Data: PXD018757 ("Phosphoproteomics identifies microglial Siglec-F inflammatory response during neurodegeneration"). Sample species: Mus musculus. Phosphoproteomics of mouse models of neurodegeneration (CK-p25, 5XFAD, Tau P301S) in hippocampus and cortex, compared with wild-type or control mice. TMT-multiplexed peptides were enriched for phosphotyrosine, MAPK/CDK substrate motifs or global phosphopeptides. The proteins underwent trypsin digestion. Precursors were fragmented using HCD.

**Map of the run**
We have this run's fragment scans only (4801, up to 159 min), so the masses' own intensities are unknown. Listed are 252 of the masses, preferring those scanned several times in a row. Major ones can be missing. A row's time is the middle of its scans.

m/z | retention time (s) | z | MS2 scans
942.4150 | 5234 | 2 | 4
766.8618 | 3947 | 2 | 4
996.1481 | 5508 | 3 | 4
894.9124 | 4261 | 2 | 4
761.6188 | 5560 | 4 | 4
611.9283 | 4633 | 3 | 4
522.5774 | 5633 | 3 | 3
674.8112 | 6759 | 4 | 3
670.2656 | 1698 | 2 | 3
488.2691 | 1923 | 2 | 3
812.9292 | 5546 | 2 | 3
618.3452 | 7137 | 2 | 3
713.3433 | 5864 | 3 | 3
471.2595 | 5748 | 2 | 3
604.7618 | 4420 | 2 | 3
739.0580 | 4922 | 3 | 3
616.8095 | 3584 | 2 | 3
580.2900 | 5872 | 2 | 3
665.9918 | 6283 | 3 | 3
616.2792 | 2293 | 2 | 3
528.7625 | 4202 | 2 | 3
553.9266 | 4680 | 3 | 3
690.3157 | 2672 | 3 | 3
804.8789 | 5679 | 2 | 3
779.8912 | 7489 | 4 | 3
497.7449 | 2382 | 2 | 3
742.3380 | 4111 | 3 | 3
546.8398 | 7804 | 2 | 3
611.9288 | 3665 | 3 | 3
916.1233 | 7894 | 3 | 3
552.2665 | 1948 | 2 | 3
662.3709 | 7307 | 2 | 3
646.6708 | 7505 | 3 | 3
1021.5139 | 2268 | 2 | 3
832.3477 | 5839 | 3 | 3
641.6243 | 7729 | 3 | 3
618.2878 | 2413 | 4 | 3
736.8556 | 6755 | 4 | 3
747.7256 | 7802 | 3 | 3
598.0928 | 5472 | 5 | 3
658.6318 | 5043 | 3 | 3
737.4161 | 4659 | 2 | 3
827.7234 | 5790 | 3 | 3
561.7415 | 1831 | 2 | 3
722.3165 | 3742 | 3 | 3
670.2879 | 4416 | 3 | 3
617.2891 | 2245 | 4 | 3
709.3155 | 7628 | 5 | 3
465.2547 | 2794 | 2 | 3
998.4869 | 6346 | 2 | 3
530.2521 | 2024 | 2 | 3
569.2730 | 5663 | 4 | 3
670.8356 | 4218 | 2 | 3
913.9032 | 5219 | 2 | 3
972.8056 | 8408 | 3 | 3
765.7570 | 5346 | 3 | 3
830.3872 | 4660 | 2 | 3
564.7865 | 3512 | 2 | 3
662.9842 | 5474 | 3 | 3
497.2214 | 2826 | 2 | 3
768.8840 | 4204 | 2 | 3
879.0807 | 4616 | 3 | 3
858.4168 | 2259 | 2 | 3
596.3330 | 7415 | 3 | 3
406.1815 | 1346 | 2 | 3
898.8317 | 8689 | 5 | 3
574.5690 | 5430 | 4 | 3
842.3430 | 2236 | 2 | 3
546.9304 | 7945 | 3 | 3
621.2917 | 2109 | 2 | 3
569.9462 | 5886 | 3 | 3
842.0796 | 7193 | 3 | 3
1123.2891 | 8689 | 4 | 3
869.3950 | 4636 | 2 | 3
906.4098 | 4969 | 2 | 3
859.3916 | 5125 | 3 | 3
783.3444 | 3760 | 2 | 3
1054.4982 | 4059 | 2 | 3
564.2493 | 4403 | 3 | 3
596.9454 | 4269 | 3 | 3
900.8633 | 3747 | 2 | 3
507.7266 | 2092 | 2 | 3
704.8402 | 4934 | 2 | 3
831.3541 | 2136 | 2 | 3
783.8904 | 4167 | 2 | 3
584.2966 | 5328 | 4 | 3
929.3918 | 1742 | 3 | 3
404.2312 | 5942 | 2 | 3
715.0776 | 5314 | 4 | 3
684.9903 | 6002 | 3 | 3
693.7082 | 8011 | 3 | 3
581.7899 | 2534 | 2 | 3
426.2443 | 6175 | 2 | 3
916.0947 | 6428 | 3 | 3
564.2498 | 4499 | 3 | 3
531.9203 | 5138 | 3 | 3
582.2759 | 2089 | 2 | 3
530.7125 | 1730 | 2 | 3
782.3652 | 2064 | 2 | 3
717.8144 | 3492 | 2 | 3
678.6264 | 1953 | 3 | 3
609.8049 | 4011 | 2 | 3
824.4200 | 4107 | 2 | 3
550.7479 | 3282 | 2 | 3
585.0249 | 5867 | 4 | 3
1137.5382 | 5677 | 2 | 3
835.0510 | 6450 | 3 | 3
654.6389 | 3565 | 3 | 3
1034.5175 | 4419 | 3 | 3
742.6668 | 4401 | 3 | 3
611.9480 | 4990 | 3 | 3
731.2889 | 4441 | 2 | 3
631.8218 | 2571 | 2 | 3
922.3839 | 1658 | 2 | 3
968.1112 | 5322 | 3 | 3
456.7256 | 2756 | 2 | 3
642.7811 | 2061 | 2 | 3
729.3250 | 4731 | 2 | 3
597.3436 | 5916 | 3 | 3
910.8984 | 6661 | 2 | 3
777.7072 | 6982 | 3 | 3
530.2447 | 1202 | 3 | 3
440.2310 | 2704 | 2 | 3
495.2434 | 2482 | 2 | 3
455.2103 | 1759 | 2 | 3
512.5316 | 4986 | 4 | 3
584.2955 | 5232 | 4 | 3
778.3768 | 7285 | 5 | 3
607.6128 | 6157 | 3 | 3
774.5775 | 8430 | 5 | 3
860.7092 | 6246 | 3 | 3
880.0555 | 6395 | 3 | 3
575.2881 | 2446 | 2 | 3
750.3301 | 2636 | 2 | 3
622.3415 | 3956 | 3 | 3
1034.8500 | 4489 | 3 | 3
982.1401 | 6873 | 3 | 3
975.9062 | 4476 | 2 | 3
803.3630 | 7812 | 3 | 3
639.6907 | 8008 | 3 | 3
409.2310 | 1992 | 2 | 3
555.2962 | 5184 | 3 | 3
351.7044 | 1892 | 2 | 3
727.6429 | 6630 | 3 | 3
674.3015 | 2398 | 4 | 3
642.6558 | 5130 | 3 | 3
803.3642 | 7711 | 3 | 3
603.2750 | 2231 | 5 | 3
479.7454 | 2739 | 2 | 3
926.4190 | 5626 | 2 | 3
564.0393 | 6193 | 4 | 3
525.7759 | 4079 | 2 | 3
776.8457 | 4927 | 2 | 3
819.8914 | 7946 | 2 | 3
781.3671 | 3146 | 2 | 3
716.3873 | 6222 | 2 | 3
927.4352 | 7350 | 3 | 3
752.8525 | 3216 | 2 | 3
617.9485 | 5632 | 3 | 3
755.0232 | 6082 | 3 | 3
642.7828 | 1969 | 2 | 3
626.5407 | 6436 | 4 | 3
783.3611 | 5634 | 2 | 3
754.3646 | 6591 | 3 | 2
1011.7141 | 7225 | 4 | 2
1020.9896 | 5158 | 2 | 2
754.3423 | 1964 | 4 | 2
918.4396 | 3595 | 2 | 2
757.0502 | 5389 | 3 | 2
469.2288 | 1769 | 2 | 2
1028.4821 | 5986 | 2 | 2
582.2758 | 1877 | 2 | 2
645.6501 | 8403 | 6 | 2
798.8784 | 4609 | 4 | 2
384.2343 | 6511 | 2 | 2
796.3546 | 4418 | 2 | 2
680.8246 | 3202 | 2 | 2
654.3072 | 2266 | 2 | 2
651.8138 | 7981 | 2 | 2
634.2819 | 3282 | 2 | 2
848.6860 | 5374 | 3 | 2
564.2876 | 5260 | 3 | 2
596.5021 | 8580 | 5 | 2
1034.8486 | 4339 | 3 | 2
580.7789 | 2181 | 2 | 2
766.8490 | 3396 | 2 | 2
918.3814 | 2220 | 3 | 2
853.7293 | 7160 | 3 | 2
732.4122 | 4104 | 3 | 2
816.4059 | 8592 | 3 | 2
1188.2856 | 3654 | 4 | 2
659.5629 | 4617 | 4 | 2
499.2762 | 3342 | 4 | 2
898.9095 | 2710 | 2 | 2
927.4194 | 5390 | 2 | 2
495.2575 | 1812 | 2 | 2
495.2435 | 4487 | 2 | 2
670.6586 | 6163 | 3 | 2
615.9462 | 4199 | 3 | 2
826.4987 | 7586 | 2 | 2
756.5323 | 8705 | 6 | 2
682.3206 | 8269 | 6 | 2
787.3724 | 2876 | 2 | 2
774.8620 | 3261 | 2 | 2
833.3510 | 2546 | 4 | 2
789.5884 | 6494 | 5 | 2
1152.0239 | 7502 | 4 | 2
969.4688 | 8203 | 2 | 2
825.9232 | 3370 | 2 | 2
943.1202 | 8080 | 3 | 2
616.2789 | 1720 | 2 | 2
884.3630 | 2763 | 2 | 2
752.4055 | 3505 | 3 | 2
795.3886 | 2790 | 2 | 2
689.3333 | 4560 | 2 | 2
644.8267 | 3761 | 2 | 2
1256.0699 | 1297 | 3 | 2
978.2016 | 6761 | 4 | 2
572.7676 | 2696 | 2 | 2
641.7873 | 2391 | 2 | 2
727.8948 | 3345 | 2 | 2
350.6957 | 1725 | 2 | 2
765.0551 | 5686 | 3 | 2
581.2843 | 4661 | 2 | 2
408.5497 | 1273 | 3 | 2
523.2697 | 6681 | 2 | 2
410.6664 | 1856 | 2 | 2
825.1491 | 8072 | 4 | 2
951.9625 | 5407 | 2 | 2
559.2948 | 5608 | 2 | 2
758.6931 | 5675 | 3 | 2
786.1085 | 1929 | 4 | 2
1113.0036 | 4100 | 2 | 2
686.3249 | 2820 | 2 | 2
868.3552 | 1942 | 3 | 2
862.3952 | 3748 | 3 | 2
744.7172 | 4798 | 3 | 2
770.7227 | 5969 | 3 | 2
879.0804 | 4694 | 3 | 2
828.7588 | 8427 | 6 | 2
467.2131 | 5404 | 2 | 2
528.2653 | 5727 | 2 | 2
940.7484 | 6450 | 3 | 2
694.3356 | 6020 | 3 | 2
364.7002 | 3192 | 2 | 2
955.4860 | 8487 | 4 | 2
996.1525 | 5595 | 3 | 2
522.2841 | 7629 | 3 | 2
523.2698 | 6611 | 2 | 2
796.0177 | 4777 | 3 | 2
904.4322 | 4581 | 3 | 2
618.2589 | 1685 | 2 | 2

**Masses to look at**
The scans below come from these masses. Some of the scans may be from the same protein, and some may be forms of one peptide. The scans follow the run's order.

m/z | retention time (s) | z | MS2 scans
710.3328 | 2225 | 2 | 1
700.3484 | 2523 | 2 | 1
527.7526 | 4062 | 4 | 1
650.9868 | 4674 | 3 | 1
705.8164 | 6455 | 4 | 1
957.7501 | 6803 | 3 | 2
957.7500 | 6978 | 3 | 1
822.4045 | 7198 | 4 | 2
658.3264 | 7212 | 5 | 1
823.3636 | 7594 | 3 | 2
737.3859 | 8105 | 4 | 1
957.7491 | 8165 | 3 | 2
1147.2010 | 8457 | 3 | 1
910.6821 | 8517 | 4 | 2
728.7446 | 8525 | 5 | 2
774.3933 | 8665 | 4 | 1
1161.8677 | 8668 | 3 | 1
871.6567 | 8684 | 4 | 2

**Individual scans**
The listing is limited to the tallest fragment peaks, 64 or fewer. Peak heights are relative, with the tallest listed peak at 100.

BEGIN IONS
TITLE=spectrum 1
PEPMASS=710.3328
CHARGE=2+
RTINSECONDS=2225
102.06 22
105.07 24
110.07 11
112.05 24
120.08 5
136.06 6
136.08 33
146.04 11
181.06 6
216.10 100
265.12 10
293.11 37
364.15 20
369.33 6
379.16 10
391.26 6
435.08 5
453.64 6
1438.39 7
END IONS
Assignment: no reliable match

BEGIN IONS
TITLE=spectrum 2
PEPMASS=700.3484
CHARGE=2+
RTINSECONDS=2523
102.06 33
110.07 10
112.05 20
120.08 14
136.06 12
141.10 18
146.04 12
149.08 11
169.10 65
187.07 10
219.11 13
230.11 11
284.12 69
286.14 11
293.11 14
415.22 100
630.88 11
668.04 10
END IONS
Assignment: no reliable match

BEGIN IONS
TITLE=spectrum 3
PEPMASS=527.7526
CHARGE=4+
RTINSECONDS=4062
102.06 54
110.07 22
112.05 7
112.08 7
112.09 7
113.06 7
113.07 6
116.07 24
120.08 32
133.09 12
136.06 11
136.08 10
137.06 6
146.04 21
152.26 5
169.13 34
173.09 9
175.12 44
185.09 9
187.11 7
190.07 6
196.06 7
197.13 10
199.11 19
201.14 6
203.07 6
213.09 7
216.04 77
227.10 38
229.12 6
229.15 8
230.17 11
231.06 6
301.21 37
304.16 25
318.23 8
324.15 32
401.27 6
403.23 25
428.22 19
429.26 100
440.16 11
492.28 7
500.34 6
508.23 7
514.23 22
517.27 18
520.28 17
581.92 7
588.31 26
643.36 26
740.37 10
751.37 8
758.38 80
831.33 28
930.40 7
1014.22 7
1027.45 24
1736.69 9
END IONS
Assignment: [TMT6plex]-AQVDDPPEPVY[Phospho]ANVER
Conf.: 0.99
Source protein: Isoform 2 of Rho GTPase-activating protein 27 (Arhgap27, A2AB59-2)
Fragment assignments: 102.06 (immonium E), 112.09 (immonium R-NH3), 136.08 (immonium Y), 169.13 (int(PV-CO)), 175.12 (y1), 185.09 (int(DP-CO)), 197.13 (int(PV)), 199.11 (int(PE-CO)), 203.07 (int(DD-CO)), 213.09 (int(DP)), 216.04 (immonium Y(ph)), 227.10 (int(PE)), 229.12 (int(VE)), 230.17 (tag ion), 231.06 (int(DD)), 301.21 (b1), 304.16 (y2), 324.15 (int(PPE)), 401.27 (a2), 403.23 (y3), 429.26 (b2), 440.16 (int(PVY[Phospho])), 500.34 (a3), 514.23 (y8++), 517.27 (y4), 520.28 (int(PPEPV)), 588.31 (y5), 643.36 (b4), 740.37 (b5-H2O), 758.38 (b5), 831.33 (y6), 930.40 (y7), 1027.45 (y8)

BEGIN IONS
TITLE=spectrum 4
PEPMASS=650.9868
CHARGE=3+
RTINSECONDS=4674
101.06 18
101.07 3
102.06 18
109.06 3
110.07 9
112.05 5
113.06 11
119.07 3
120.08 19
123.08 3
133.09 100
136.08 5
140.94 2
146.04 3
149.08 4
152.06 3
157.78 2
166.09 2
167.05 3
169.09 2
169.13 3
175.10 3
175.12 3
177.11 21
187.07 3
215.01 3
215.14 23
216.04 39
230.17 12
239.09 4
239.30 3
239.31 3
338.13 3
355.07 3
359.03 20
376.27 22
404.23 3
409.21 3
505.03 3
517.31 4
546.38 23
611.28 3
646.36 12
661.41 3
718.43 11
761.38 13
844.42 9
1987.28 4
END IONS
Assignment: [TMT6plex]-SSLEDTY[Phospho]GAGDGLK[TMT6plex]
Conf.: 0.80
Other possibilities: [TMT6plex]-SSLEDT[Phospho]YGAGDGLK[TMT6plex], probability 0.15
Source protein: IQ motif and SEC7 domain-containing protein 2 (Iqsec2, Q5DU25)
Fragment assignments under the best match: 102.06 (immonium E), 136.08 (immonium Y), 216.04 (immonium Y(ph)), 230.17 (tag ion), 376.27 (y1), 404.23 (b2), 517.31 (b3), 546.38 (y3), 646.36 (b4), 661.41 (y4), 718.43 (y5), 761.38 (b5), 844.42 (b6-H2O)

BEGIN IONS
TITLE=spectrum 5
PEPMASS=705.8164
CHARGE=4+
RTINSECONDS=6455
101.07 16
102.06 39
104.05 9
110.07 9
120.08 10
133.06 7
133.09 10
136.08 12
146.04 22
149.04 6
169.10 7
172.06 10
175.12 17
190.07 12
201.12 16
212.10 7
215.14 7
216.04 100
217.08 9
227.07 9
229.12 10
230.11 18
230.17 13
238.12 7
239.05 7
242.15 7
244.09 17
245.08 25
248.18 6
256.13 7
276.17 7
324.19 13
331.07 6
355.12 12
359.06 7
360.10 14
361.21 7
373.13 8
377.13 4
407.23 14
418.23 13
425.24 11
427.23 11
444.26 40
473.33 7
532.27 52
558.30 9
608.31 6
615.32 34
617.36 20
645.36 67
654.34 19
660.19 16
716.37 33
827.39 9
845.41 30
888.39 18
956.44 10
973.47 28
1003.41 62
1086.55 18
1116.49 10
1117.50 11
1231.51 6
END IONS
Assignment: [TMT6plex]-MGNLY[Phospho]DIDEDQMLQETGNPATR
Conf.: 0.99
Source protein: Glutamate receptor ionotropic, NMDA 2A (Grin2a, P35436)
Fragment assignments: 101.07 (immonium Q), 102.06 (immonium E), 104.05 (immonium M), 136.08 (immonium Y), 169.10 (int(PA)), 175.12 (y1), 201.12 (int(DI-CO)), 212.10 (int(NP)), 216.04 (immonium Y(ph)), 217.08 (int(DE-CO)), 227.07 (int(DE-H2O)), 229.12 (int(DI)), 230.17 (tag ion), 242.15 (int(LQ)), 244.09 (int(DQ)), 245.08 (int(DE)), 276.17 (y2), 331.07 (int(Y[Phospho]D-CO)), 355.12 (int(EDQ-H2O)), 359.06 (int(Y[Phospho]D)), 360.10 (int(DED)), 361.21 (b1), 373.13 (int(EDQ)), 418.23 (b2), 427.23 (y4-NH3), 444.26 (y4), 532.27 (b3), 558.30 (y5), 615.32 (y6), 617.36 (a4), 645.36 (b4), 716.37 (y7), 827.39 (y8-H2O), 845.41 (y8), 888.39 (b5), 956.44 (y9-NH3), 973.47 (y9), 1003.41 (b6), 1086.55 (y10), 1116.49 (b7), 1117.50 (b7 isotope), 1231.51 (b8)

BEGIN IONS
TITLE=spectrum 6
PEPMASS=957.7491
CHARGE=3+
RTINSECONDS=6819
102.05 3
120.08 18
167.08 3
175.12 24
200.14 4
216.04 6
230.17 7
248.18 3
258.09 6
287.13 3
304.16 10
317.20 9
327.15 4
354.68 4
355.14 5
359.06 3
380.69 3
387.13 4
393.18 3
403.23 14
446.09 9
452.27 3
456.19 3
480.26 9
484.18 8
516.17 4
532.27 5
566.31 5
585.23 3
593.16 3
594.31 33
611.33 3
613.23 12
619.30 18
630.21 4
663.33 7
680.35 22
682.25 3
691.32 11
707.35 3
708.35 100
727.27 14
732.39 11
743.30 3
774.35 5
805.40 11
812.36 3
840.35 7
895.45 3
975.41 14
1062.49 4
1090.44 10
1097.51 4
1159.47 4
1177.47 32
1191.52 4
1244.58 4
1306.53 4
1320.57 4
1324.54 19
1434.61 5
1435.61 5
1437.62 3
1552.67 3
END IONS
Assignment: [TMT6plex]-SYNNPPC[Carbamidomethyl]EENLFSDY[Phospho]ISEVER
Conf.: 0.99
Source protein: Glutamate receptor ionotropic, NMDA 2B (Grin2b, Q01097)
Fragment assignments: 102.05 (immonium E), 120.08 (immonium F), 175.12 (y1), 216.04 (immonium Y(ph)), 230.17 (tag ion), 258.09 (int(PC[Carbamidomethyl])), 287.13 (y2-NH3), 304.16 (y2), 317.20 (b1), 355.14 (int(PPC[Carbamidomethyl])), 359.06 (int(DY[Phospho])), 387.13 (int(PC[Carbamidomethyl]E)), 403.23 (y3), 446.09 (int(SDY[Phospho])), 452.27 (a2), 480.26 (b2), 484.18 (int(PPC[Carbamidomethyl]E)), 516.17 (int(PC[Carbamidomethyl]EE)), 532.27 (y4), 566.31 (a3), 593.16 (int(FSDY[Phospho])), 594.31 (b3), 613.23 (int(PPC[Carbamidomethyl]EE)), 619.30 (y5), 630.21 (int(PC[Carbamidomethyl]EEN)), 680.35 (a4), 691.32 (b4-NH3), 708.35 (b4), 727.27 (int(PPC[Carbamidomethyl]EEN)), 732.39 (y6), 743.30 (int(PC[Carbamidomethyl]EENL)), 805.40 (b5), 975.41 (y7), 1062.49 (b7), 1090.44 (y8), 1159.47 (y9-H2O), 1177.47 (y9), 1191.52 (b8), 1306.53 (y10-H2O), 1320.57 (b9), 1324.54 (y10), 1434.61 (b10), 1435.61 (b10 isotope), 1437.62 (y11)

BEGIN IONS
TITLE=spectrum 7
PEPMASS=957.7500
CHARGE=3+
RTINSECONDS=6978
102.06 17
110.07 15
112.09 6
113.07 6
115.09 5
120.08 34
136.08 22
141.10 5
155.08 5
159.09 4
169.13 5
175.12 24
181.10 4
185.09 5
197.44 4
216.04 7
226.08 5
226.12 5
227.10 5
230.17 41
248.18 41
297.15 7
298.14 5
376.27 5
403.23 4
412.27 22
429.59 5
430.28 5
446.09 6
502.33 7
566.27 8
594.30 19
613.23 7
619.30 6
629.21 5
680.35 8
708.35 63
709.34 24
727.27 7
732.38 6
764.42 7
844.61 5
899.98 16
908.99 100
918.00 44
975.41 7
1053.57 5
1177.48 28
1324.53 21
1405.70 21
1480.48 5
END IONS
Same precursor as scan 6, but 3 min later. The peaks in common include scan 6's b4, y1, y3, y5, y6, y7, y9 and y10.
Assignment: [TMT6plex]-SYNNPPC[Carbamidomethyl]EENLFSDY[Phospho]ISEVER
Conf.: 0.90
Source protein: Glutamate receptor ionotropic, NMDA 2B (Grin2b, Q01097)
Fragment assignments: 102.06 (immonium E), 112.09 (immonium R-NH3), 120.08 (immonium F), 136.08 (immonium Y), 175.12 (y1), 216.04 (immonium Y(ph)), 230.17 (tag ion), 403.23 (y3), 446.09 (int(SDY[Phospho])), 594.30 (b3), 613.23 (int(PPC[Carbamidomethyl]EE)), 619.30 (y5), 680.35 (a4), 708.35 (b4), 727.27 (int(PPC[Carbamidomethyl]EEN)), 732.38 (y6), 975.41 (y7), 1177.48 (y9), 1324.53 (y10)

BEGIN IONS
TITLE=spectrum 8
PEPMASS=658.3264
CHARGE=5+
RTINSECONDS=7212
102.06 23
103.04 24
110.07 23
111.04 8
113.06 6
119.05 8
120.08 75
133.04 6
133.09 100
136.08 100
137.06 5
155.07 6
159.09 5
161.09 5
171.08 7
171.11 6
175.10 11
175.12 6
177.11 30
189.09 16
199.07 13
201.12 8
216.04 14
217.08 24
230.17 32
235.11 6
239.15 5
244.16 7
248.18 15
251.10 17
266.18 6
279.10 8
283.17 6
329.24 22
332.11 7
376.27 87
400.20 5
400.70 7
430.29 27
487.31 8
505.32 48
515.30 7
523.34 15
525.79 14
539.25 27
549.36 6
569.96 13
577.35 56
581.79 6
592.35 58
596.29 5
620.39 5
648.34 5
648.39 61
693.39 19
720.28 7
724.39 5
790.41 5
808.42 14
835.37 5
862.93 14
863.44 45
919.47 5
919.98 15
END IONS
Assignment: [TMT6plex]-VTFAPTY[Phospho]K[TMT6plex]YDLFSEDYDTSEK[TMT6plex] selected as M+1
Conf.: 0.55
Other possibilities: [TMT6plex]-VTFAPTYK[TMT6plex]Y[Phospho]DLFSEDYDTSEK[TMT6plex] selected as M+1, probability 0.30; [TMT6plex]-VTFAPT[Phospho]YK[TMT6plex]YDLFSEDYDTSEK[TMT6plex] selected as M+1, probability 0.10
Source protein: Synaptojanin-1 (Synj1, Q8CHC4)
Fragment assignments under the best match: 102.06 (immonium E), 120.08 (immonium F), 136.08 (immonium Y), 161.09 (int(TS-CO)), 171.08 (int(TS-H2O)), 189.09 (int(TS)), 199.07 (int(SE-H2O)), 216.04 (immonium Y(ph)), 217.08 (int(SE)), 230.17 (tag ion), 235.11 (int(FS)), 244.16 (y2-H2O++), 251.10 (int(YD-CO)), 279.10 (int(YD)), 329.24 (b1), 332.11 (int(SED)), 376.27 (y1), 430.29 (b2), 487.31 (y2-H2O), 505.32 (y2), 539.25 (int(YDLF)), 549.36 (a3), 577.35 (b3), 592.35 (y3), 620.39 (a4), 648.39 (b4), 693.39 (y4), 790.41 (y5-H2O), 808.42 (y5), 862.93 (b10++), 863.44 (b10++ isotope)

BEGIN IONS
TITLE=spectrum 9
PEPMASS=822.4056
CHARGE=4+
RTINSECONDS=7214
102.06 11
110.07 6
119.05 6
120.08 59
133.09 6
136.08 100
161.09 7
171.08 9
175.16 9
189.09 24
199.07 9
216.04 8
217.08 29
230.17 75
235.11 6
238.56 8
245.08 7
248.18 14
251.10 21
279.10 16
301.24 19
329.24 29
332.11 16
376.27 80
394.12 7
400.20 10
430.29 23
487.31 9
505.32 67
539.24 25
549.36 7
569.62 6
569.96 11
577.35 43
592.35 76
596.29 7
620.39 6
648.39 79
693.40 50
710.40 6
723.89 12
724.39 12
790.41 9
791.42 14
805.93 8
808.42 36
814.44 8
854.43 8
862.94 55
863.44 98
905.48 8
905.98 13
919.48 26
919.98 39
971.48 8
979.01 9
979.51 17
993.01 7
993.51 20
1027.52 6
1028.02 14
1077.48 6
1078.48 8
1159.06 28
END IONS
Assignment: [TMT6plex]-VTFAPTY[Phospho]K[TMT6plex]YDLFSEDYDTSEK[TMT6plex]
Conf.: 0.85
Other possibilities: [TMT6plex]-VTFAPTYK[TMT6plex]Y[Phospho]DLFSEDYDTSEK[TMT6plex], probability 0.10
Source protein: Synaptojanin-1 (Synj1, Q8CHC4)
Fragment assignments under the best match: 102.06 (immonium E), 120.08 (immonium F), 136.08 (immonium Y), 161.09 (int(TS-CO)), 171.08 (int(TS-H2O)), 189.09 (int(TS)), 199.07 (int(SE-H2O)), 216.04 (immonium Y(ph)), 217.08 (int(SE)), 230.17 (tag ion), 235.11 (int(FS)), 245.08 (int(ED)), 251.10 (int(YD-CO)), 279.10 (int(YD)), 301.24 (a1), 329.24 (b1), 332.11 (int(SED)), 376.27 (y1), 394.12 (int(DYD)), 430.29 (b2), 487.31 (y2-H2O), 505.32 (y2), 539.24 (int(YDLF)), 549.36 (a3), 577.35 (b3), 592.35 (y3), 620.39 (a4), 648.39 (b4), 693.40 (y4), 723.89 (b8++), 724.39 (b8++ isotope), 790.41 (y5-H2O), 808.42 (y5), 854.43 (b10-NH3++), 862.94 (b10++), 863.44 (b10++ isotope), 919.48 (b11++), 919.98 (b11++ isotope), 971.48 (y6), 993.01 (b12++), 1027.52 (b13-H2O++), 1028.02 (b13-NH3++), 1077.48 (int(PTY[Phospho]K[TMT6plex]YD)), 1078.48 (int(PTY[Phospho]K[TMT6plex]YD) isotope)

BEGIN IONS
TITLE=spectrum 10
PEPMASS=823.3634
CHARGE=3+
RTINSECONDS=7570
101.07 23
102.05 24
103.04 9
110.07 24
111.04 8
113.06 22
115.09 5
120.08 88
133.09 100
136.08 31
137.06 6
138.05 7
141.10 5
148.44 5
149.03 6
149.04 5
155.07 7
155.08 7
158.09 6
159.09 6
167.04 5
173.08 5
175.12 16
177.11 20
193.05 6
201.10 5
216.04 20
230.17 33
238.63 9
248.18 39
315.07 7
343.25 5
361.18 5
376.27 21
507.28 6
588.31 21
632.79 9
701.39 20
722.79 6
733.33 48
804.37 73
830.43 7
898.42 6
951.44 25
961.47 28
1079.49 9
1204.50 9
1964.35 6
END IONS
Assignment: [TMT6plex]-EMQDAFQNAY[Phospho]MELGGLGER
Conf.: 0.99
Source protein: Sodium/potassium-transporting ATPase subunit alpha-2 (Atp1a2, Q6PIE5)
Fragment assignments: 101.07 (immonium Q), 102.05 (immonium E), 120.08 (immonium F), 136.08 (immonium Y), 158.09 (y1-NH3), 175.12 (y1), 216.04 (immonium Y(ph)), 230.17 (tag ion), 315.07 (int(AY[Phospho])), 361.18 (y3), 588.31 (y6), 701.39 (y7), 733.33 (b4), 804.37 (b5), 830.43 (y8), 951.44 (b6), 961.47 (y9), 1079.49 (b7), 1204.50 (y10)

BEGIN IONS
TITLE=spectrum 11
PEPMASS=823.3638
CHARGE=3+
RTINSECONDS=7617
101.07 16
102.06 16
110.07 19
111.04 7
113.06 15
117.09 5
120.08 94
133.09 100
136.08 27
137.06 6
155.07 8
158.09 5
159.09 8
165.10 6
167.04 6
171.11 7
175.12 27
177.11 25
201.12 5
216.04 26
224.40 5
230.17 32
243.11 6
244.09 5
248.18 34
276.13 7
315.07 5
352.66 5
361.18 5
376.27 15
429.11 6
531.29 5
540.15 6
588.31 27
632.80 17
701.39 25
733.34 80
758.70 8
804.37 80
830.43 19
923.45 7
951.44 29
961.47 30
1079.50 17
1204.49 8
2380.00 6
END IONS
The same precursor as scan 10. The peaks in common include scan 10's b7, y1, y3, y6, y7, y8, y9 and y10.
Assignment: [TMT6plex]-EMQDAFQNAY[Phospho]MELGGLGER
Conf.: 0.99
Source protein: Sodium/potassium-transporting ATPase subunit alpha-2 (Atp1a2, Q6PIE5)
Fragment assignments: 101.07 (immonium Q), 102.06 (immonium E), 120.08 (immonium F), 136.08 (immonium Y), 158.09 (y1-NH3), 171.11 (int(LG)), 175.12 (y1), 216.04 (immonium Y(ph)), 230.17 (tag ion), 243.11 (int(QN)), 244.09 (int(QD)), 276.13 (int(FQ)), 315.07 (int(AY[Phospho])), 361.18 (y3), 429.11 (int(NAY[Phospho])), 531.29 (y5), 588.31 (y6), 701.39 (y7), 733.34 (b4), 804.37 (b5), 830.43 (y8), 923.45 (a6), 951.44 (b6), 961.47 (y9), 1079.50 (b7), 1204.49 (y10)

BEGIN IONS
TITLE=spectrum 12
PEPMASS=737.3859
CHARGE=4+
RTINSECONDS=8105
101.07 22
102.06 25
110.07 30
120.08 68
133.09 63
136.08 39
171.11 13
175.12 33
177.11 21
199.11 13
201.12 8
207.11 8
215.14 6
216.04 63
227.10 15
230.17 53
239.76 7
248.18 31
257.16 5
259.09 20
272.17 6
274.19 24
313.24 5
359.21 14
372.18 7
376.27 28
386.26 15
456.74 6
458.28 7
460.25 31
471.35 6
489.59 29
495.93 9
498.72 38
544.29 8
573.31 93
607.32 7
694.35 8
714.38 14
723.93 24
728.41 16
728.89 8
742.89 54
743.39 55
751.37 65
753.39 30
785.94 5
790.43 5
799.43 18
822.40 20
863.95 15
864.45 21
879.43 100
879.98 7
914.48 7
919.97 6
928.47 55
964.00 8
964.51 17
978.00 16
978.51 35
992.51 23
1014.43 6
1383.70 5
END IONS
Assignment: [TMT6plex]-EVDPTY[Phospho]IK[TMT6plex]IEEVIGAGSFGEVR
Conf.: 0.99
Source protein: Ephrin type-B receptor 6 (Ephb6, O08644)
Fragment assignments: 102.06 (immonium E), 120.08 (immonium F), 136.08 (immonium Y), 171.11 (int(IG)), 175.12 (y1), 199.11 (int(PT)), 216.04 (immonium Y(ph)), 230.17 (tag ion), 257.16 (y2-NH3), 259.09 (int(EE)), 274.19 (y2), 359.21 (b1), 372.18 (int(IEE)), 458.28 (b2), 460.25 (y4), 471.35 (int(IK[TMT6plex])), 573.31 (b3), 607.32 (y5), 694.35 (y6), 714.38 (int(Y[Phospho]IK[TMT6plex])), 742.89 (b8++), 743.39 (b8++ isotope), 751.37 (y7), 753.39 (b5-H2O), 790.43 (b9-H2O++), 799.43 (b9++), 822.40 (y8), 863.95 (b10++), 864.45 (b10++ isotope), 879.43 (y9), 928.47 (b11++), 978.00 (b12++), 992.51 (y10), 1014.43 (b6)

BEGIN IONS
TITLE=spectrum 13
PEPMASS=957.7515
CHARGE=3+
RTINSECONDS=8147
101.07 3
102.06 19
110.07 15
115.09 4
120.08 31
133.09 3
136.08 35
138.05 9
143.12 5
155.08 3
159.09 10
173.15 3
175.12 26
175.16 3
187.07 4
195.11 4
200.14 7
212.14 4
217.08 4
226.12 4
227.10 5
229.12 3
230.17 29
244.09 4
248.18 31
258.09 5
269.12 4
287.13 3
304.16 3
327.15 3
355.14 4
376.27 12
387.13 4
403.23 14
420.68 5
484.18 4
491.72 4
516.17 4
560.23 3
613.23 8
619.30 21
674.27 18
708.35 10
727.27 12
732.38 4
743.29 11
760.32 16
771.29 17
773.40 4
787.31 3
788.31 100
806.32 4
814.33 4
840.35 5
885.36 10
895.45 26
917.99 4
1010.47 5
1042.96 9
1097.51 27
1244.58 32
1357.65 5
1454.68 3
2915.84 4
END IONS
Same precursor as scan 7, but 19 min later. A modification may sit on another residue here, which would move the fragments between the two sites. The peaks in common include scan 7's y1, y3, y5 and y6.
Assignment: [TMT6plex]-SY[Phospho]NNPPC[Carbamidomethyl]EENLFSDYISEVER
Conf.: 0.99
Source protein: Glutamate receptor ionotropic, NMDA 2B (Grin2b, Q01097)
Fragment assignments: 102.06 (immonium E), 120.08 (immonium F), 136.08 (immonium Y), 175.12 (y1), 195.11 (int(PP)), 217.08 (int(SE)), 229.12 (int(EV)), 230.17 (tag ion), 244.09 (int(EN)), 258.09 (int(PC[Carbamidomethyl])), 287.13 (y2-NH3), 304.16 (y2), 355.14 (int(PPC[Carbamidomethyl])), 387.13 (int(PC[Carbamidomethyl]E)), 403.23 (y3), 484.18 (int(PPC[Carbamidomethyl]E)), 516.17 (int(PC[Carbamidomethyl]EE)), 560.23 (b2), 613.23 (int(PPC[Carbamidomethyl]EE)), 619.30 (y5), 674.27 (b3), 727.27 (int(PPC[Carbamidomethyl]EEN)), 732.38 (y6), 760.32 (a4), 771.29 (b4-NH3), 788.31 (b4), 885.36 (b5), 895.45 (y7), 1010.47 (y8), 1097.51 (y9), 1244.58 (y10), 1357.65 (y11), 1454.68 (y12-NH3)

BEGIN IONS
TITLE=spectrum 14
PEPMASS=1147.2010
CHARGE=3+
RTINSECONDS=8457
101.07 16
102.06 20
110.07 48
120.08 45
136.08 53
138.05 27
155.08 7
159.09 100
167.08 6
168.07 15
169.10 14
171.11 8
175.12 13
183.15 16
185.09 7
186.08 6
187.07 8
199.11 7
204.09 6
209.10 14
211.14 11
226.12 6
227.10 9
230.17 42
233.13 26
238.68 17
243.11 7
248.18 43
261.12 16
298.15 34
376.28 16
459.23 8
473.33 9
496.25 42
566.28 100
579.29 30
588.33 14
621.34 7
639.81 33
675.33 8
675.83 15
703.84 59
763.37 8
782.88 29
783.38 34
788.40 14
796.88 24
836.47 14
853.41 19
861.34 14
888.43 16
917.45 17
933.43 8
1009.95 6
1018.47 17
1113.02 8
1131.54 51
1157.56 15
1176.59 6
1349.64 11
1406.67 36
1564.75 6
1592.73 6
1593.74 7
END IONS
Assignment: [TMT6plex]-RSDAEEVDFAGWLC[Carbamidomethyl]STIGLNQPST[Phospho]PTHAA
Conf.: 0.95
Source protein: Dual specificity mitogen-activated protein kinase kinase 1 (Map2k1, P31938)
Fragment assignments: 101.07 (immonium Q), 102.06 (immonium E), 110.07 (immonium H), 120.08 (immonium F), 159.09 (immonium W), 167.08 (int(PS-H2O)), 171.11 (int(IG)), 185.09 (int(PS)), 187.07 (int(DA)), 199.11 (int(PT)), 209.10 (int(HA)), 226.12 (int(QP)), 230.17 (tag ion), 243.11 (int(NQ)), 298.15 (y3), 459.23 (b6++), 496.25 (y5), 566.28 (b8++), 579.29 (y6-H3PO4), 588.33 (b3), 639.81 (b9++), 675.33 (b10++), 703.84 (b11++), 763.37 (y8-H3PO4), 788.40 (b5), 796.88 (b12++), 853.41 (b13++), 861.34 (y8), 917.45 (b6), 933.43 (b14++), 1018.47 (b16-H2O++), 1131.54 (b8), 1349.64 (b10), 1406.67 (b11), 1564.75 (a12), 1592.73 (b12), 1593.74 (b12 isotope)

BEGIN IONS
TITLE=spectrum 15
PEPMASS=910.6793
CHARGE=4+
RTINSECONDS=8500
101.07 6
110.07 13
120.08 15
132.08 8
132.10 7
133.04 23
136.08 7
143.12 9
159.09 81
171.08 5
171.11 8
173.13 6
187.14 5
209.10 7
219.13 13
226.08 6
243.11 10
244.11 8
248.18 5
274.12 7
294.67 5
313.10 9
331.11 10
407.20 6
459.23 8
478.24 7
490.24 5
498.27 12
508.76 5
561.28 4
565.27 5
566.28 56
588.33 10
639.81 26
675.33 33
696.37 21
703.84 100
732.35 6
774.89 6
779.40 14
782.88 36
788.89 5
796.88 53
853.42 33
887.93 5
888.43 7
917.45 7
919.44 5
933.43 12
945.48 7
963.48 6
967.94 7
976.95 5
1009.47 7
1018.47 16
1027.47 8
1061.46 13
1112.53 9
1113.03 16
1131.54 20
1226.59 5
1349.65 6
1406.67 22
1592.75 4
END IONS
Relative to scan 14, the neutral mass is about 200.11 Da heavier. Recurring here: scan 14's b10, b10++, b11, b11++, b12, b12++, b13++ and b14++. Moved by the same mass: that scan's y3 to 498.27 (y5 here), y5 to 696.37 (y7 here), y8 to 1061.46 (y10 here).
Assignment: [TMT6plex]-RSDAEEVDFAGWLC[Carbamidomethyl]STIGLNQPST[Phospho]PTHAASI
Conf.: 0.95
Source protein: Dual specificity mitogen-activated protein kinase kinase 1 (Map2k1, P31938)
Fragment assignments: 101.07 (immonium Q), 110.07 (immonium H), 120.08 (immonium F), 132.10 (y1), 133.04 (immonium C(cam)), 143.12 (int(IG-CO)), 159.09 (immonium W), 171.11 (int(IG)), 209.10 (int(HA)), 219.13 (y2), 243.11 (int(NQ)), 244.11 (int(GW)), 274.12 (int(LC[Carbamidomethyl])), 294.67 (b3++), 407.20 (int(PTHA)), 459.23 (b6++), 478.24 (int(PTHAA)), 498.27 (y5), 508.76 (b7++), 565.27 (int(PTHAAS)), 566.28 (b8++), 588.33 (b3), 639.81 (b9++), 675.33 (b10++), 696.37 (y7), 703.84 (b11++), 779.40 (y8-H3PO4), 796.88 (b12++), 853.42 (b13++), 917.45 (b6), 933.43 (b14++), 963.48 (y10-H3PO4), 976.95 (b15++), 1018.47 (b16-H2O++), 1027.47 (b16++), 1061.46 (y10), 1112.53 (b18++), 1113.03 (b18++ isotope), 1131.54 (b8), 1349.65 (b10), 1406.67 (b11), 1592.75 (b12)

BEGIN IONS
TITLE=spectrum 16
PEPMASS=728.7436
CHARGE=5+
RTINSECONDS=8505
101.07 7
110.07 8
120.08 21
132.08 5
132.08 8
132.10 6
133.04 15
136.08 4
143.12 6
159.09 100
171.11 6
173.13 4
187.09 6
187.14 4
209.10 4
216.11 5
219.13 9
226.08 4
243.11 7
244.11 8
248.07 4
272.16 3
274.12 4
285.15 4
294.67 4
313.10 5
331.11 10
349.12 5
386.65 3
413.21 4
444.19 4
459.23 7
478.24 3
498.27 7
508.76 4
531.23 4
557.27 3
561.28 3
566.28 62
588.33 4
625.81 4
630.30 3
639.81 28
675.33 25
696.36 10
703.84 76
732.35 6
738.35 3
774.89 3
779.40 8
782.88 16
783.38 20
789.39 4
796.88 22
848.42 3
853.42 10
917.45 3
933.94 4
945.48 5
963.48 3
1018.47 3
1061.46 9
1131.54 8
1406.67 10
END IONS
The same neutral mass as scan 15, in a different charge state and at about the same time. Recurring here: scan 15's b11++, b12++, b13++, y1, y2, y5, y7 and y10.
Assignment: [TMT6plex]-RSDAEEVDFAGWLC[Carbamidomethyl]STIGLNQPST[Phospho]PTHAASI
Conf.: 0.95
Source protein: Dual specificity mitogen-activated protein kinase kinase 1 (Map2k1, P31938)
Fragment assignments: 101.07 (immonium Q), 110.07 (immonium H), 120.08 (immonium F), 132.10 (y1), 133.04 (immonium C(cam)), 143.12 (int(IG-CO)), 159.09 (immonium W), 171.11 (int(IG)), 209.10 (int(HA)), 216.11 (int(GW-CO)), 219.13 (y2), 243.11 (int(NQ)), 244.11 (int(GW)), 248.07 (int(C[Carbamidomethyl]S)), 272.16 (y3-H2O), 274.12 (int(LC[Carbamidomethyl])), 285.15 (int(GLN)), 294.67 (b3++), 331.11 (int(C[Carbamidomethyl]ST-H2O)), 349.12 (int(C[Carbamidomethyl]ST)), 413.21 (int(GLNQ)), 459.23 (b6++), 478.24 (int(PTHAA)), 498.27 (y5), 508.76 (b7++), 531.23 (y10++), 557.27 (b8-H2O++), 566.28 (b8++), 588.33 (b3), 639.81 (b9++), 675.33 (b10++), 696.36 (y7), 703.84 (b11++), 779.40 (y8-H3PO4), 796.88 (b12++), 853.42 (b13++), 917.45 (b6), 963.48 (y10-H3PO4), 1018.47 (b16-H2O++), 1061.46 (y10), 1131.54 (b8), 1406.67 (b11)

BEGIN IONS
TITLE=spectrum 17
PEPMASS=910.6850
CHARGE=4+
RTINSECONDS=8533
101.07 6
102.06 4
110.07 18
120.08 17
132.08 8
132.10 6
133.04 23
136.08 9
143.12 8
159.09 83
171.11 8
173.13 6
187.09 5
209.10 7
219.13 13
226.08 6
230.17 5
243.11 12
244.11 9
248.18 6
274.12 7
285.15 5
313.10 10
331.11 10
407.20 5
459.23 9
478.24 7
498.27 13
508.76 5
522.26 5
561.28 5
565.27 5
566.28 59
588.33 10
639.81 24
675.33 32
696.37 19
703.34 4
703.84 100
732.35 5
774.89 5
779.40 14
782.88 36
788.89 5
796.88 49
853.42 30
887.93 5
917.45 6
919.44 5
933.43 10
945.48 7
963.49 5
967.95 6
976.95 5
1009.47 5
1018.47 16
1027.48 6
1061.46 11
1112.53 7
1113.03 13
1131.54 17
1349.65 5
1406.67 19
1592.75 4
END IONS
Same precursor as scan 15. The peaks in common include scan 15's b15++, b16++, b18++, y1, y2, y5, y7 and y10.
Assignment: [TMT6plex]-RSDAEEVDFAGWLC[Carbamidomethyl]STIGLNQPST[Phospho]PTHAASI
Conf.: 0.85
Source protein: Dual specificity mitogen-activated protein kinase kinase 1 (Map2k1, P31938)
Fragment assignments: 101.07 (immonium Q), 102.06 (immonium E), 110.07 (immonium H), 120.08 (immonium F), 132.10 (y1), 133.04 (immonium C(cam)), 143.12 (int(IG-CO)), 159.09 (immonium W), 171.11 (int(IG)), 209.10 (int(HA)), 219.13 (y2), 230.17 (tag ion), 243.11 (int(NQ)), 244.11 (int(GW)), 274.12 (int(LC[Carbamidomethyl])), 285.15 (int(GLN)), 407.20 (int(PTHA)), 459.23 (b6++), 478.24 (int(PTHAA)), 498.27 (y5), 508.76 (b7++), 565.27 (int(PTHAAS)), 566.28 (b8++), 588.33 (b3), 639.81 (b9++), 675.33 (b10++), 696.37 (y7), 703.84 (b11++), 779.40 (y8-H3PO4), 796.88 (b12++), 853.42 (b13++), 917.45 (b6), 933.43 (b14++), 963.49 (y10-H3PO4), 976.95 (b15++), 1018.47 (b16-H2O++), 1027.48 (b16++), 1061.46 (y10), 1112.53 (b18++), 1113.03 (b18++ isotope), 1131.54 (b8), 1349.65 (b10), 1406.67 (b11), 1592.75 (b12)

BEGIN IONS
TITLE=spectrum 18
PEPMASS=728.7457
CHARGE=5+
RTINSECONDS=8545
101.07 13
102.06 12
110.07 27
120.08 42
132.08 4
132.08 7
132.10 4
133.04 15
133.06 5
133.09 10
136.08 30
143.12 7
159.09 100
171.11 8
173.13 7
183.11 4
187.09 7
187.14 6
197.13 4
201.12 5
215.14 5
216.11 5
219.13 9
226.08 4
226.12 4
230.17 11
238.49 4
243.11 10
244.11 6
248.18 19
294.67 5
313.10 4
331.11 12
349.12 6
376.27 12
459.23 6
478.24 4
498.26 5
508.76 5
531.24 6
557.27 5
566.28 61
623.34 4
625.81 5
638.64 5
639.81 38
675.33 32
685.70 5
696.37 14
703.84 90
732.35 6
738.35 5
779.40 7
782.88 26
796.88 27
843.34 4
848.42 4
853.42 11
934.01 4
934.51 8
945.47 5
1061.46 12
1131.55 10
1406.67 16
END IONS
The same neutral mass as scan 15, at another charge. Recurring here: that scan's b11++, b12++, b13++, y1, y2, y5, y7 and y10.
Assignment: [TMT6plex]-RSDAEEVDFAGWLC[Carbamidomethyl]STIGLNQPST[Phospho]PTHAASI
Conf.: 0.90
Other possibilities: [TMT6plex]-RSDAEEVDFAGWLC[Carbamidomethyl]STIGLNQPS[Phospho]TPTHAASI, probability 0.05
Source protein: Dual specificity mitogen-activated protein kinase kinase 1 (Map2k1, P31938)
Fragment assignments under the best match: 101.07 (immonium Q), 102.06 (immonium E), 110.07 (immonium H), 120.08 (immonium F), 132.10 (y1), 133.04 (immonium C(cam)), 143.12 (int(IG-CO)), 159.09 (immonium W), 171.11 (int(IG)), 187.14 (int(TI-CO)), 197.13 (int(TI-H2O)), 201.12 (y2-H2O), 215.14 (int(TI)), 216.11 (int(GW-CO)), 219.13 (y2), 226.12 (int(QP)), 230.17 (tag ion), 243.11 (int(NQ)), 244.11 (int(GW)), 294.67 (b3++), 331.11 (int(C[Carbamidomethyl]ST-H2O)), 349.12 (int(C[Carbamidomethyl]ST)), 459.23 (b6++), 478.24 (int(PTHAA)), 498.26 (y5), 508.76 (b7++), 531.24 (y10++), 557.27 (b8-H2O++), 566.28 (b8++), 639.81 (b9++), 675.33 (b10++), 696.37 (y7), 703.84 (b11++), 779.40 (y8-H3PO4), 796.88 (b12++), 853.42 (b13++), 1061.46 (y10), 1131.55 (b8), 1406.67 (b11)

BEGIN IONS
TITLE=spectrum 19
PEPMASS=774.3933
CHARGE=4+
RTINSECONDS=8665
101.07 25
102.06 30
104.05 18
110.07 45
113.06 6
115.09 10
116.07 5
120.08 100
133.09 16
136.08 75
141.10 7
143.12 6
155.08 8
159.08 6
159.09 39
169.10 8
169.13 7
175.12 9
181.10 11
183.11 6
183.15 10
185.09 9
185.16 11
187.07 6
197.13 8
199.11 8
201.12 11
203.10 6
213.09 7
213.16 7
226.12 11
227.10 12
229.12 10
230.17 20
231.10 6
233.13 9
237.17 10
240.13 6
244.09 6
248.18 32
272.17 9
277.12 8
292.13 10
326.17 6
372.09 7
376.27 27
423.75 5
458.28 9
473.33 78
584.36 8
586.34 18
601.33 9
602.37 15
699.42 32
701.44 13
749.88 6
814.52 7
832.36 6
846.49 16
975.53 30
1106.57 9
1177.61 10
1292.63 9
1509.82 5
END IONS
Assignment: [TMT6plex]-LDQLFEMADQY[Phospho]QYQVVLVEPK[TMT6plex]
Conf.: 0.80
Other possibilities: [TMT6plex]-LDQLFEMADQYQY[Phospho]QVVLVEPK[TMT6plex], probability 0.20
Source protein: 2',3'-cyclic-nucleotide 3'-phosphodiesterase (Cnp, P16330)
Fragment assignments under the best match: 101.07 (immonium Q), 102.06 (immonium E), 104.05 (immonium M), 120.08 (immonium F), 136.08 (immonium Y), 159.08 (int(AD-CO)), 185.16 (int(VL-CO)), 187.07 (int(AD)), 199.11 (int(EP-CO)), 201.12 (int(VE-CO)), 213.16 (int(VL)), 227.10 (int(EP)), 229.12 (int(VE)), 230.17 (tag ion), 237.17 (y2++), 244.09 (int(DQ)), 277.12 (int(FE)), 292.13 (int(QY)), 326.17 (int(VEP)), 372.09 (int(QY[Phospho])), 376.27 (y1), 458.28 (b2), 473.33 (y2), 584.36 (y3-H2O), 586.34 (b3), 602.37 (y3), 699.42 (b4), 701.44 (y4), 814.52 (y5), 846.49 (b5), 975.53 (b6), 1106.57 (b7), 1177.61 (b8), 1292.63 (b9)

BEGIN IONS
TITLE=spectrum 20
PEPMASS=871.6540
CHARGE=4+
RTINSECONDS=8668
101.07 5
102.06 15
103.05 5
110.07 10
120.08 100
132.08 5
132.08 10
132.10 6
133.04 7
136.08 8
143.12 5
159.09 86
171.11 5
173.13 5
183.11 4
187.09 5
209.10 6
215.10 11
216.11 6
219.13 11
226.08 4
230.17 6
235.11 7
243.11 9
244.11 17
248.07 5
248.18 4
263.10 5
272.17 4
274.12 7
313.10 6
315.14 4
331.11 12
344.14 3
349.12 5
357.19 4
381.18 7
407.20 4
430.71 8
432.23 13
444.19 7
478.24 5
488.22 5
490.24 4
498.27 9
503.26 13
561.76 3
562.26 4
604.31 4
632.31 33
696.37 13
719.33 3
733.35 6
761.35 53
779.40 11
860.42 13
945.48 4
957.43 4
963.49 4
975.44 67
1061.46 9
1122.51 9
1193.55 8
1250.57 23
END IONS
Against scan 16, the neutral mass is about 156.09 Da lighter. Shared peaks include that scan's y1, y2, y5, y7 and y10. Shifted by that mass: that scan's b3 to 432.23 (b2 here), b6 to 761.35 (b5 here), b8 to 975.44 (b7 here), b11 to 1250.57 (b10 here).
Assignment: [TMT6plex]-SDAEEVDFAGWLC[Carbamidomethyl]STIGLNQPST[Phospho]PTHAASI
Conf.: 0.95
Source protein: Dual specificity mitogen-activated protein kinase kinase 1 (Map2k1, P31938)
Fragment assignments: 101.07 (immonium Q), 102.06 (immonium E), 110.07 (immonium H), 120.08 (immonium F), 132.10 (y1), 133.04 (immonium C(cam)), 143.12 (int(IG-CO)), 159.09 (immonium W), 171.11 (int(IG)), 209.10 (int(HA)), 215.10 (int(VD)), 216.11 (int(GW-CO)), 219.13 (y2), 230.17 (tag ion), 235.11 (int(DF-CO)), 243.11 (int(NQ)), 244.11 (int(GW)), 248.07 (int(C[Carbamidomethyl]S)), 263.10 (int(DF)), 274.12 (int(LC[Carbamidomethyl])), 315.14 (int(AGW)), 331.11 (int(C[Carbamidomethyl]ST-H2O)), 344.14 (int(EVD)), 349.12 (int(C[Carbamidomethyl]ST)), 357.19 (int(GWL)), 407.20 (int(PTHA)), 432.23 (b2), 478.24 (int(PTHAA)), 498.27 (y5), 503.26 (b3), 604.31 (a4), 632.31 (b4), 696.37 (y7), 733.35 (a5), 761.35 (b5), 779.40 (y8-H3PO4), 860.42 (b6), 957.43 (b7-H2O), 963.49 (y10-H3PO4), 975.44 (b7), 1061.46 (y10), 1122.51 (b8), 1193.55 (b9), 1250.57 (b10)

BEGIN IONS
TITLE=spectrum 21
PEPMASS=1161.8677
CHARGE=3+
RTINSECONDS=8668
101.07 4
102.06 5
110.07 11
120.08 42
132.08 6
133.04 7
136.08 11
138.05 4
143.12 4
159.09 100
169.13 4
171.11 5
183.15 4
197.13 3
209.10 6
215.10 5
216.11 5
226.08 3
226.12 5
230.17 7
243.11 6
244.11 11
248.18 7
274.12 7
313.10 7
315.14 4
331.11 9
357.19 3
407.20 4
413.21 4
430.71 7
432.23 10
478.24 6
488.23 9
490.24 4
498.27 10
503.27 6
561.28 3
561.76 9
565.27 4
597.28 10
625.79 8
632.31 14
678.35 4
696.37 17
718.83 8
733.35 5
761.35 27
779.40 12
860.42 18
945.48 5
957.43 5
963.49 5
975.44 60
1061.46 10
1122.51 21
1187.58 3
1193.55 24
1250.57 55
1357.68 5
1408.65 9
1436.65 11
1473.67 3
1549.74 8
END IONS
The same neutral mass as scan 20, at another charge and at about the same time. Recurring here: that scan's b6, b7, b8, b9, b10, y5, y7 and y10.
Assignment: [TMT6plex]-SDAEEVDFAGWLC[Carbamidomethyl]STIGLNQPST[Phospho]PTHAASI
Conf.: 0.95
Source protein: Dual specificity mitogen-activated protein kinase kinase 1 (Map2k1, P31938)
Fragment assignments: 101.07 (immonium Q), 102.06 (immonium E), 110.07 (immonium H), 120.08 (immonium F), 133.04 (immonium C(cam)), 143.12 (int(IG-CO)), 159.09 (immonium W), 171.11 (int(IG)), 209.10 (int(HA)), 215.10 (int(VD)), 216.11 (int(GW-CO)), 226.12 (int(QP)), 230.17 (tag ion), 243.11 (int(NQ)), 244.11 (int(GW)), 274.12 (int(LC[Carbamidomethyl])), 315.14 (int(AGW)), 357.19 (int(GWL)), 407.20 (int(PTHA)), 413.21 (int(GLNQ)), 432.23 (b2), 478.24 (int(PTHAA)), 498.27 (y5), 503.27 (b3), 565.27 (int(PTHAAS)), 632.31 (b4), 678.35 (y7-H2O), 696.37 (y7), 733.35 (a5), 761.35 (b5), 779.40 (y8-H3PO4), 860.42 (b6), 957.43 (b7-H2O), 963.49 (y10-H3PO4), 975.44 (b7), 1061.46 (y10), 1122.51 (b8), 1193.55 (b9), 1250.57 (b10), 1408.65 (a11), 1436.65 (b11), 1473.67 (y14), 1549.74 (b12)

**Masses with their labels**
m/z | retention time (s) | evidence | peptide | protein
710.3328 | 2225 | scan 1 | no label | -
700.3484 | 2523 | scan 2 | no label | -
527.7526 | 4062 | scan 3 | [TMT6plex]-AQVDDPPEPVY[Phospho]ANVER | Arhgap27
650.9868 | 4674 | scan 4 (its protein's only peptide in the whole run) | [TMT6plex]-SSLEDTY[Phospho]GAGDGLK[TMT6plex] (site uncertain) | Iqsec2 (rests on one peptide)
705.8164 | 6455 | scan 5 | [TMT6plex]-MGNLY[Phospho]DIDEDQMLQETGNPATR | Grin2a
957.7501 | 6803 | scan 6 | [TMT6plex]-SYNNPPC[Carbamidomethyl]EENLFSDY[Phospho]ISEVER | Grin2b
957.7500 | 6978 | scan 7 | [TMT6plex]-SYNNPPC[Carbamidomethyl]EENLFSDY[Phospho]ISEVER | Grin2b
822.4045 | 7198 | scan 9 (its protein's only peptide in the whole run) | [TMT6plex]-VTFAPTY[Phospho]K[TMT6plex]YDLFSEDYDTSEK[TMT6plex] (site uncertain) | Synj1 (rests on one peptide)
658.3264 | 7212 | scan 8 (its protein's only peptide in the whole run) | [TMT6plex]-VTFAPTY[Phospho]K[TMT6plex]YDLFSEDYDTSEK[TMT6plex] selected as M+1 (site uncertain) | Synj1 (rests on one peptide)
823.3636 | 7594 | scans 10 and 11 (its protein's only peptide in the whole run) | [TMT6plex]-EMQDAFQNAY[Phospho]MELGGLGER | Atp1a2 (rests on one peptide)
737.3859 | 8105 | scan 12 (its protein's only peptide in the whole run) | [TMT6plex]-EVDPTY[Phospho]IK[TMT6plex]IEEVIGAGSFGEVR | Ephb6 (rests on one peptide)
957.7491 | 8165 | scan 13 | [TMT6plex]-SY[Phospho]NNPPC[Carbamidomethyl]EENLFSDYISEVER | Grin2b
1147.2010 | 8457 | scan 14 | [TMT6plex]-RSDAEEVDFAGWLC[Carbamidomethyl]STIGLNQPST[Phospho]PTHAA | Map2k1
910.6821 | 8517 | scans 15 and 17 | [TMT6plex]-RSDAEEVDFAGWLC[Carbamidomethyl]STIGLNQPST[Phospho]PTHAASI | Map2k1
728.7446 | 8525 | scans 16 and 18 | [TMT6plex]-RSDAEEVDFAGWLC[Carbamidomethyl]STIGLNQPST[Phospho]PTHAASI | Map2k1
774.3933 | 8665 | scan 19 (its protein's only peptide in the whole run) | [TMT6plex]-LDQLFEMADQY[Phospho]QYQVVLVEPK[TMT6plex] (site uncertain) | Cnp (rests on one peptide)
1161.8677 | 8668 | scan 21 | [TMT6plex]-SDAEEVDFAGWLC[Carbamidomethyl]STIGLNQPST[Phospho]PTHAASI | Map2k1
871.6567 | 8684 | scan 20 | [TMT6plex]-SDAEEVDFAGWLC[Carbamidomethyl]STIGLNQPST[Phospho]PTHAASI | Map2k1

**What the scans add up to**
- Scans 14, 15, 16, 17, 18, 20 and 21: 3 peptides of Dual specificity mitogen-activated protein kinase kinase 1 (Map2k1, P31938). These scans cover residues 363-393 of its 393 residues.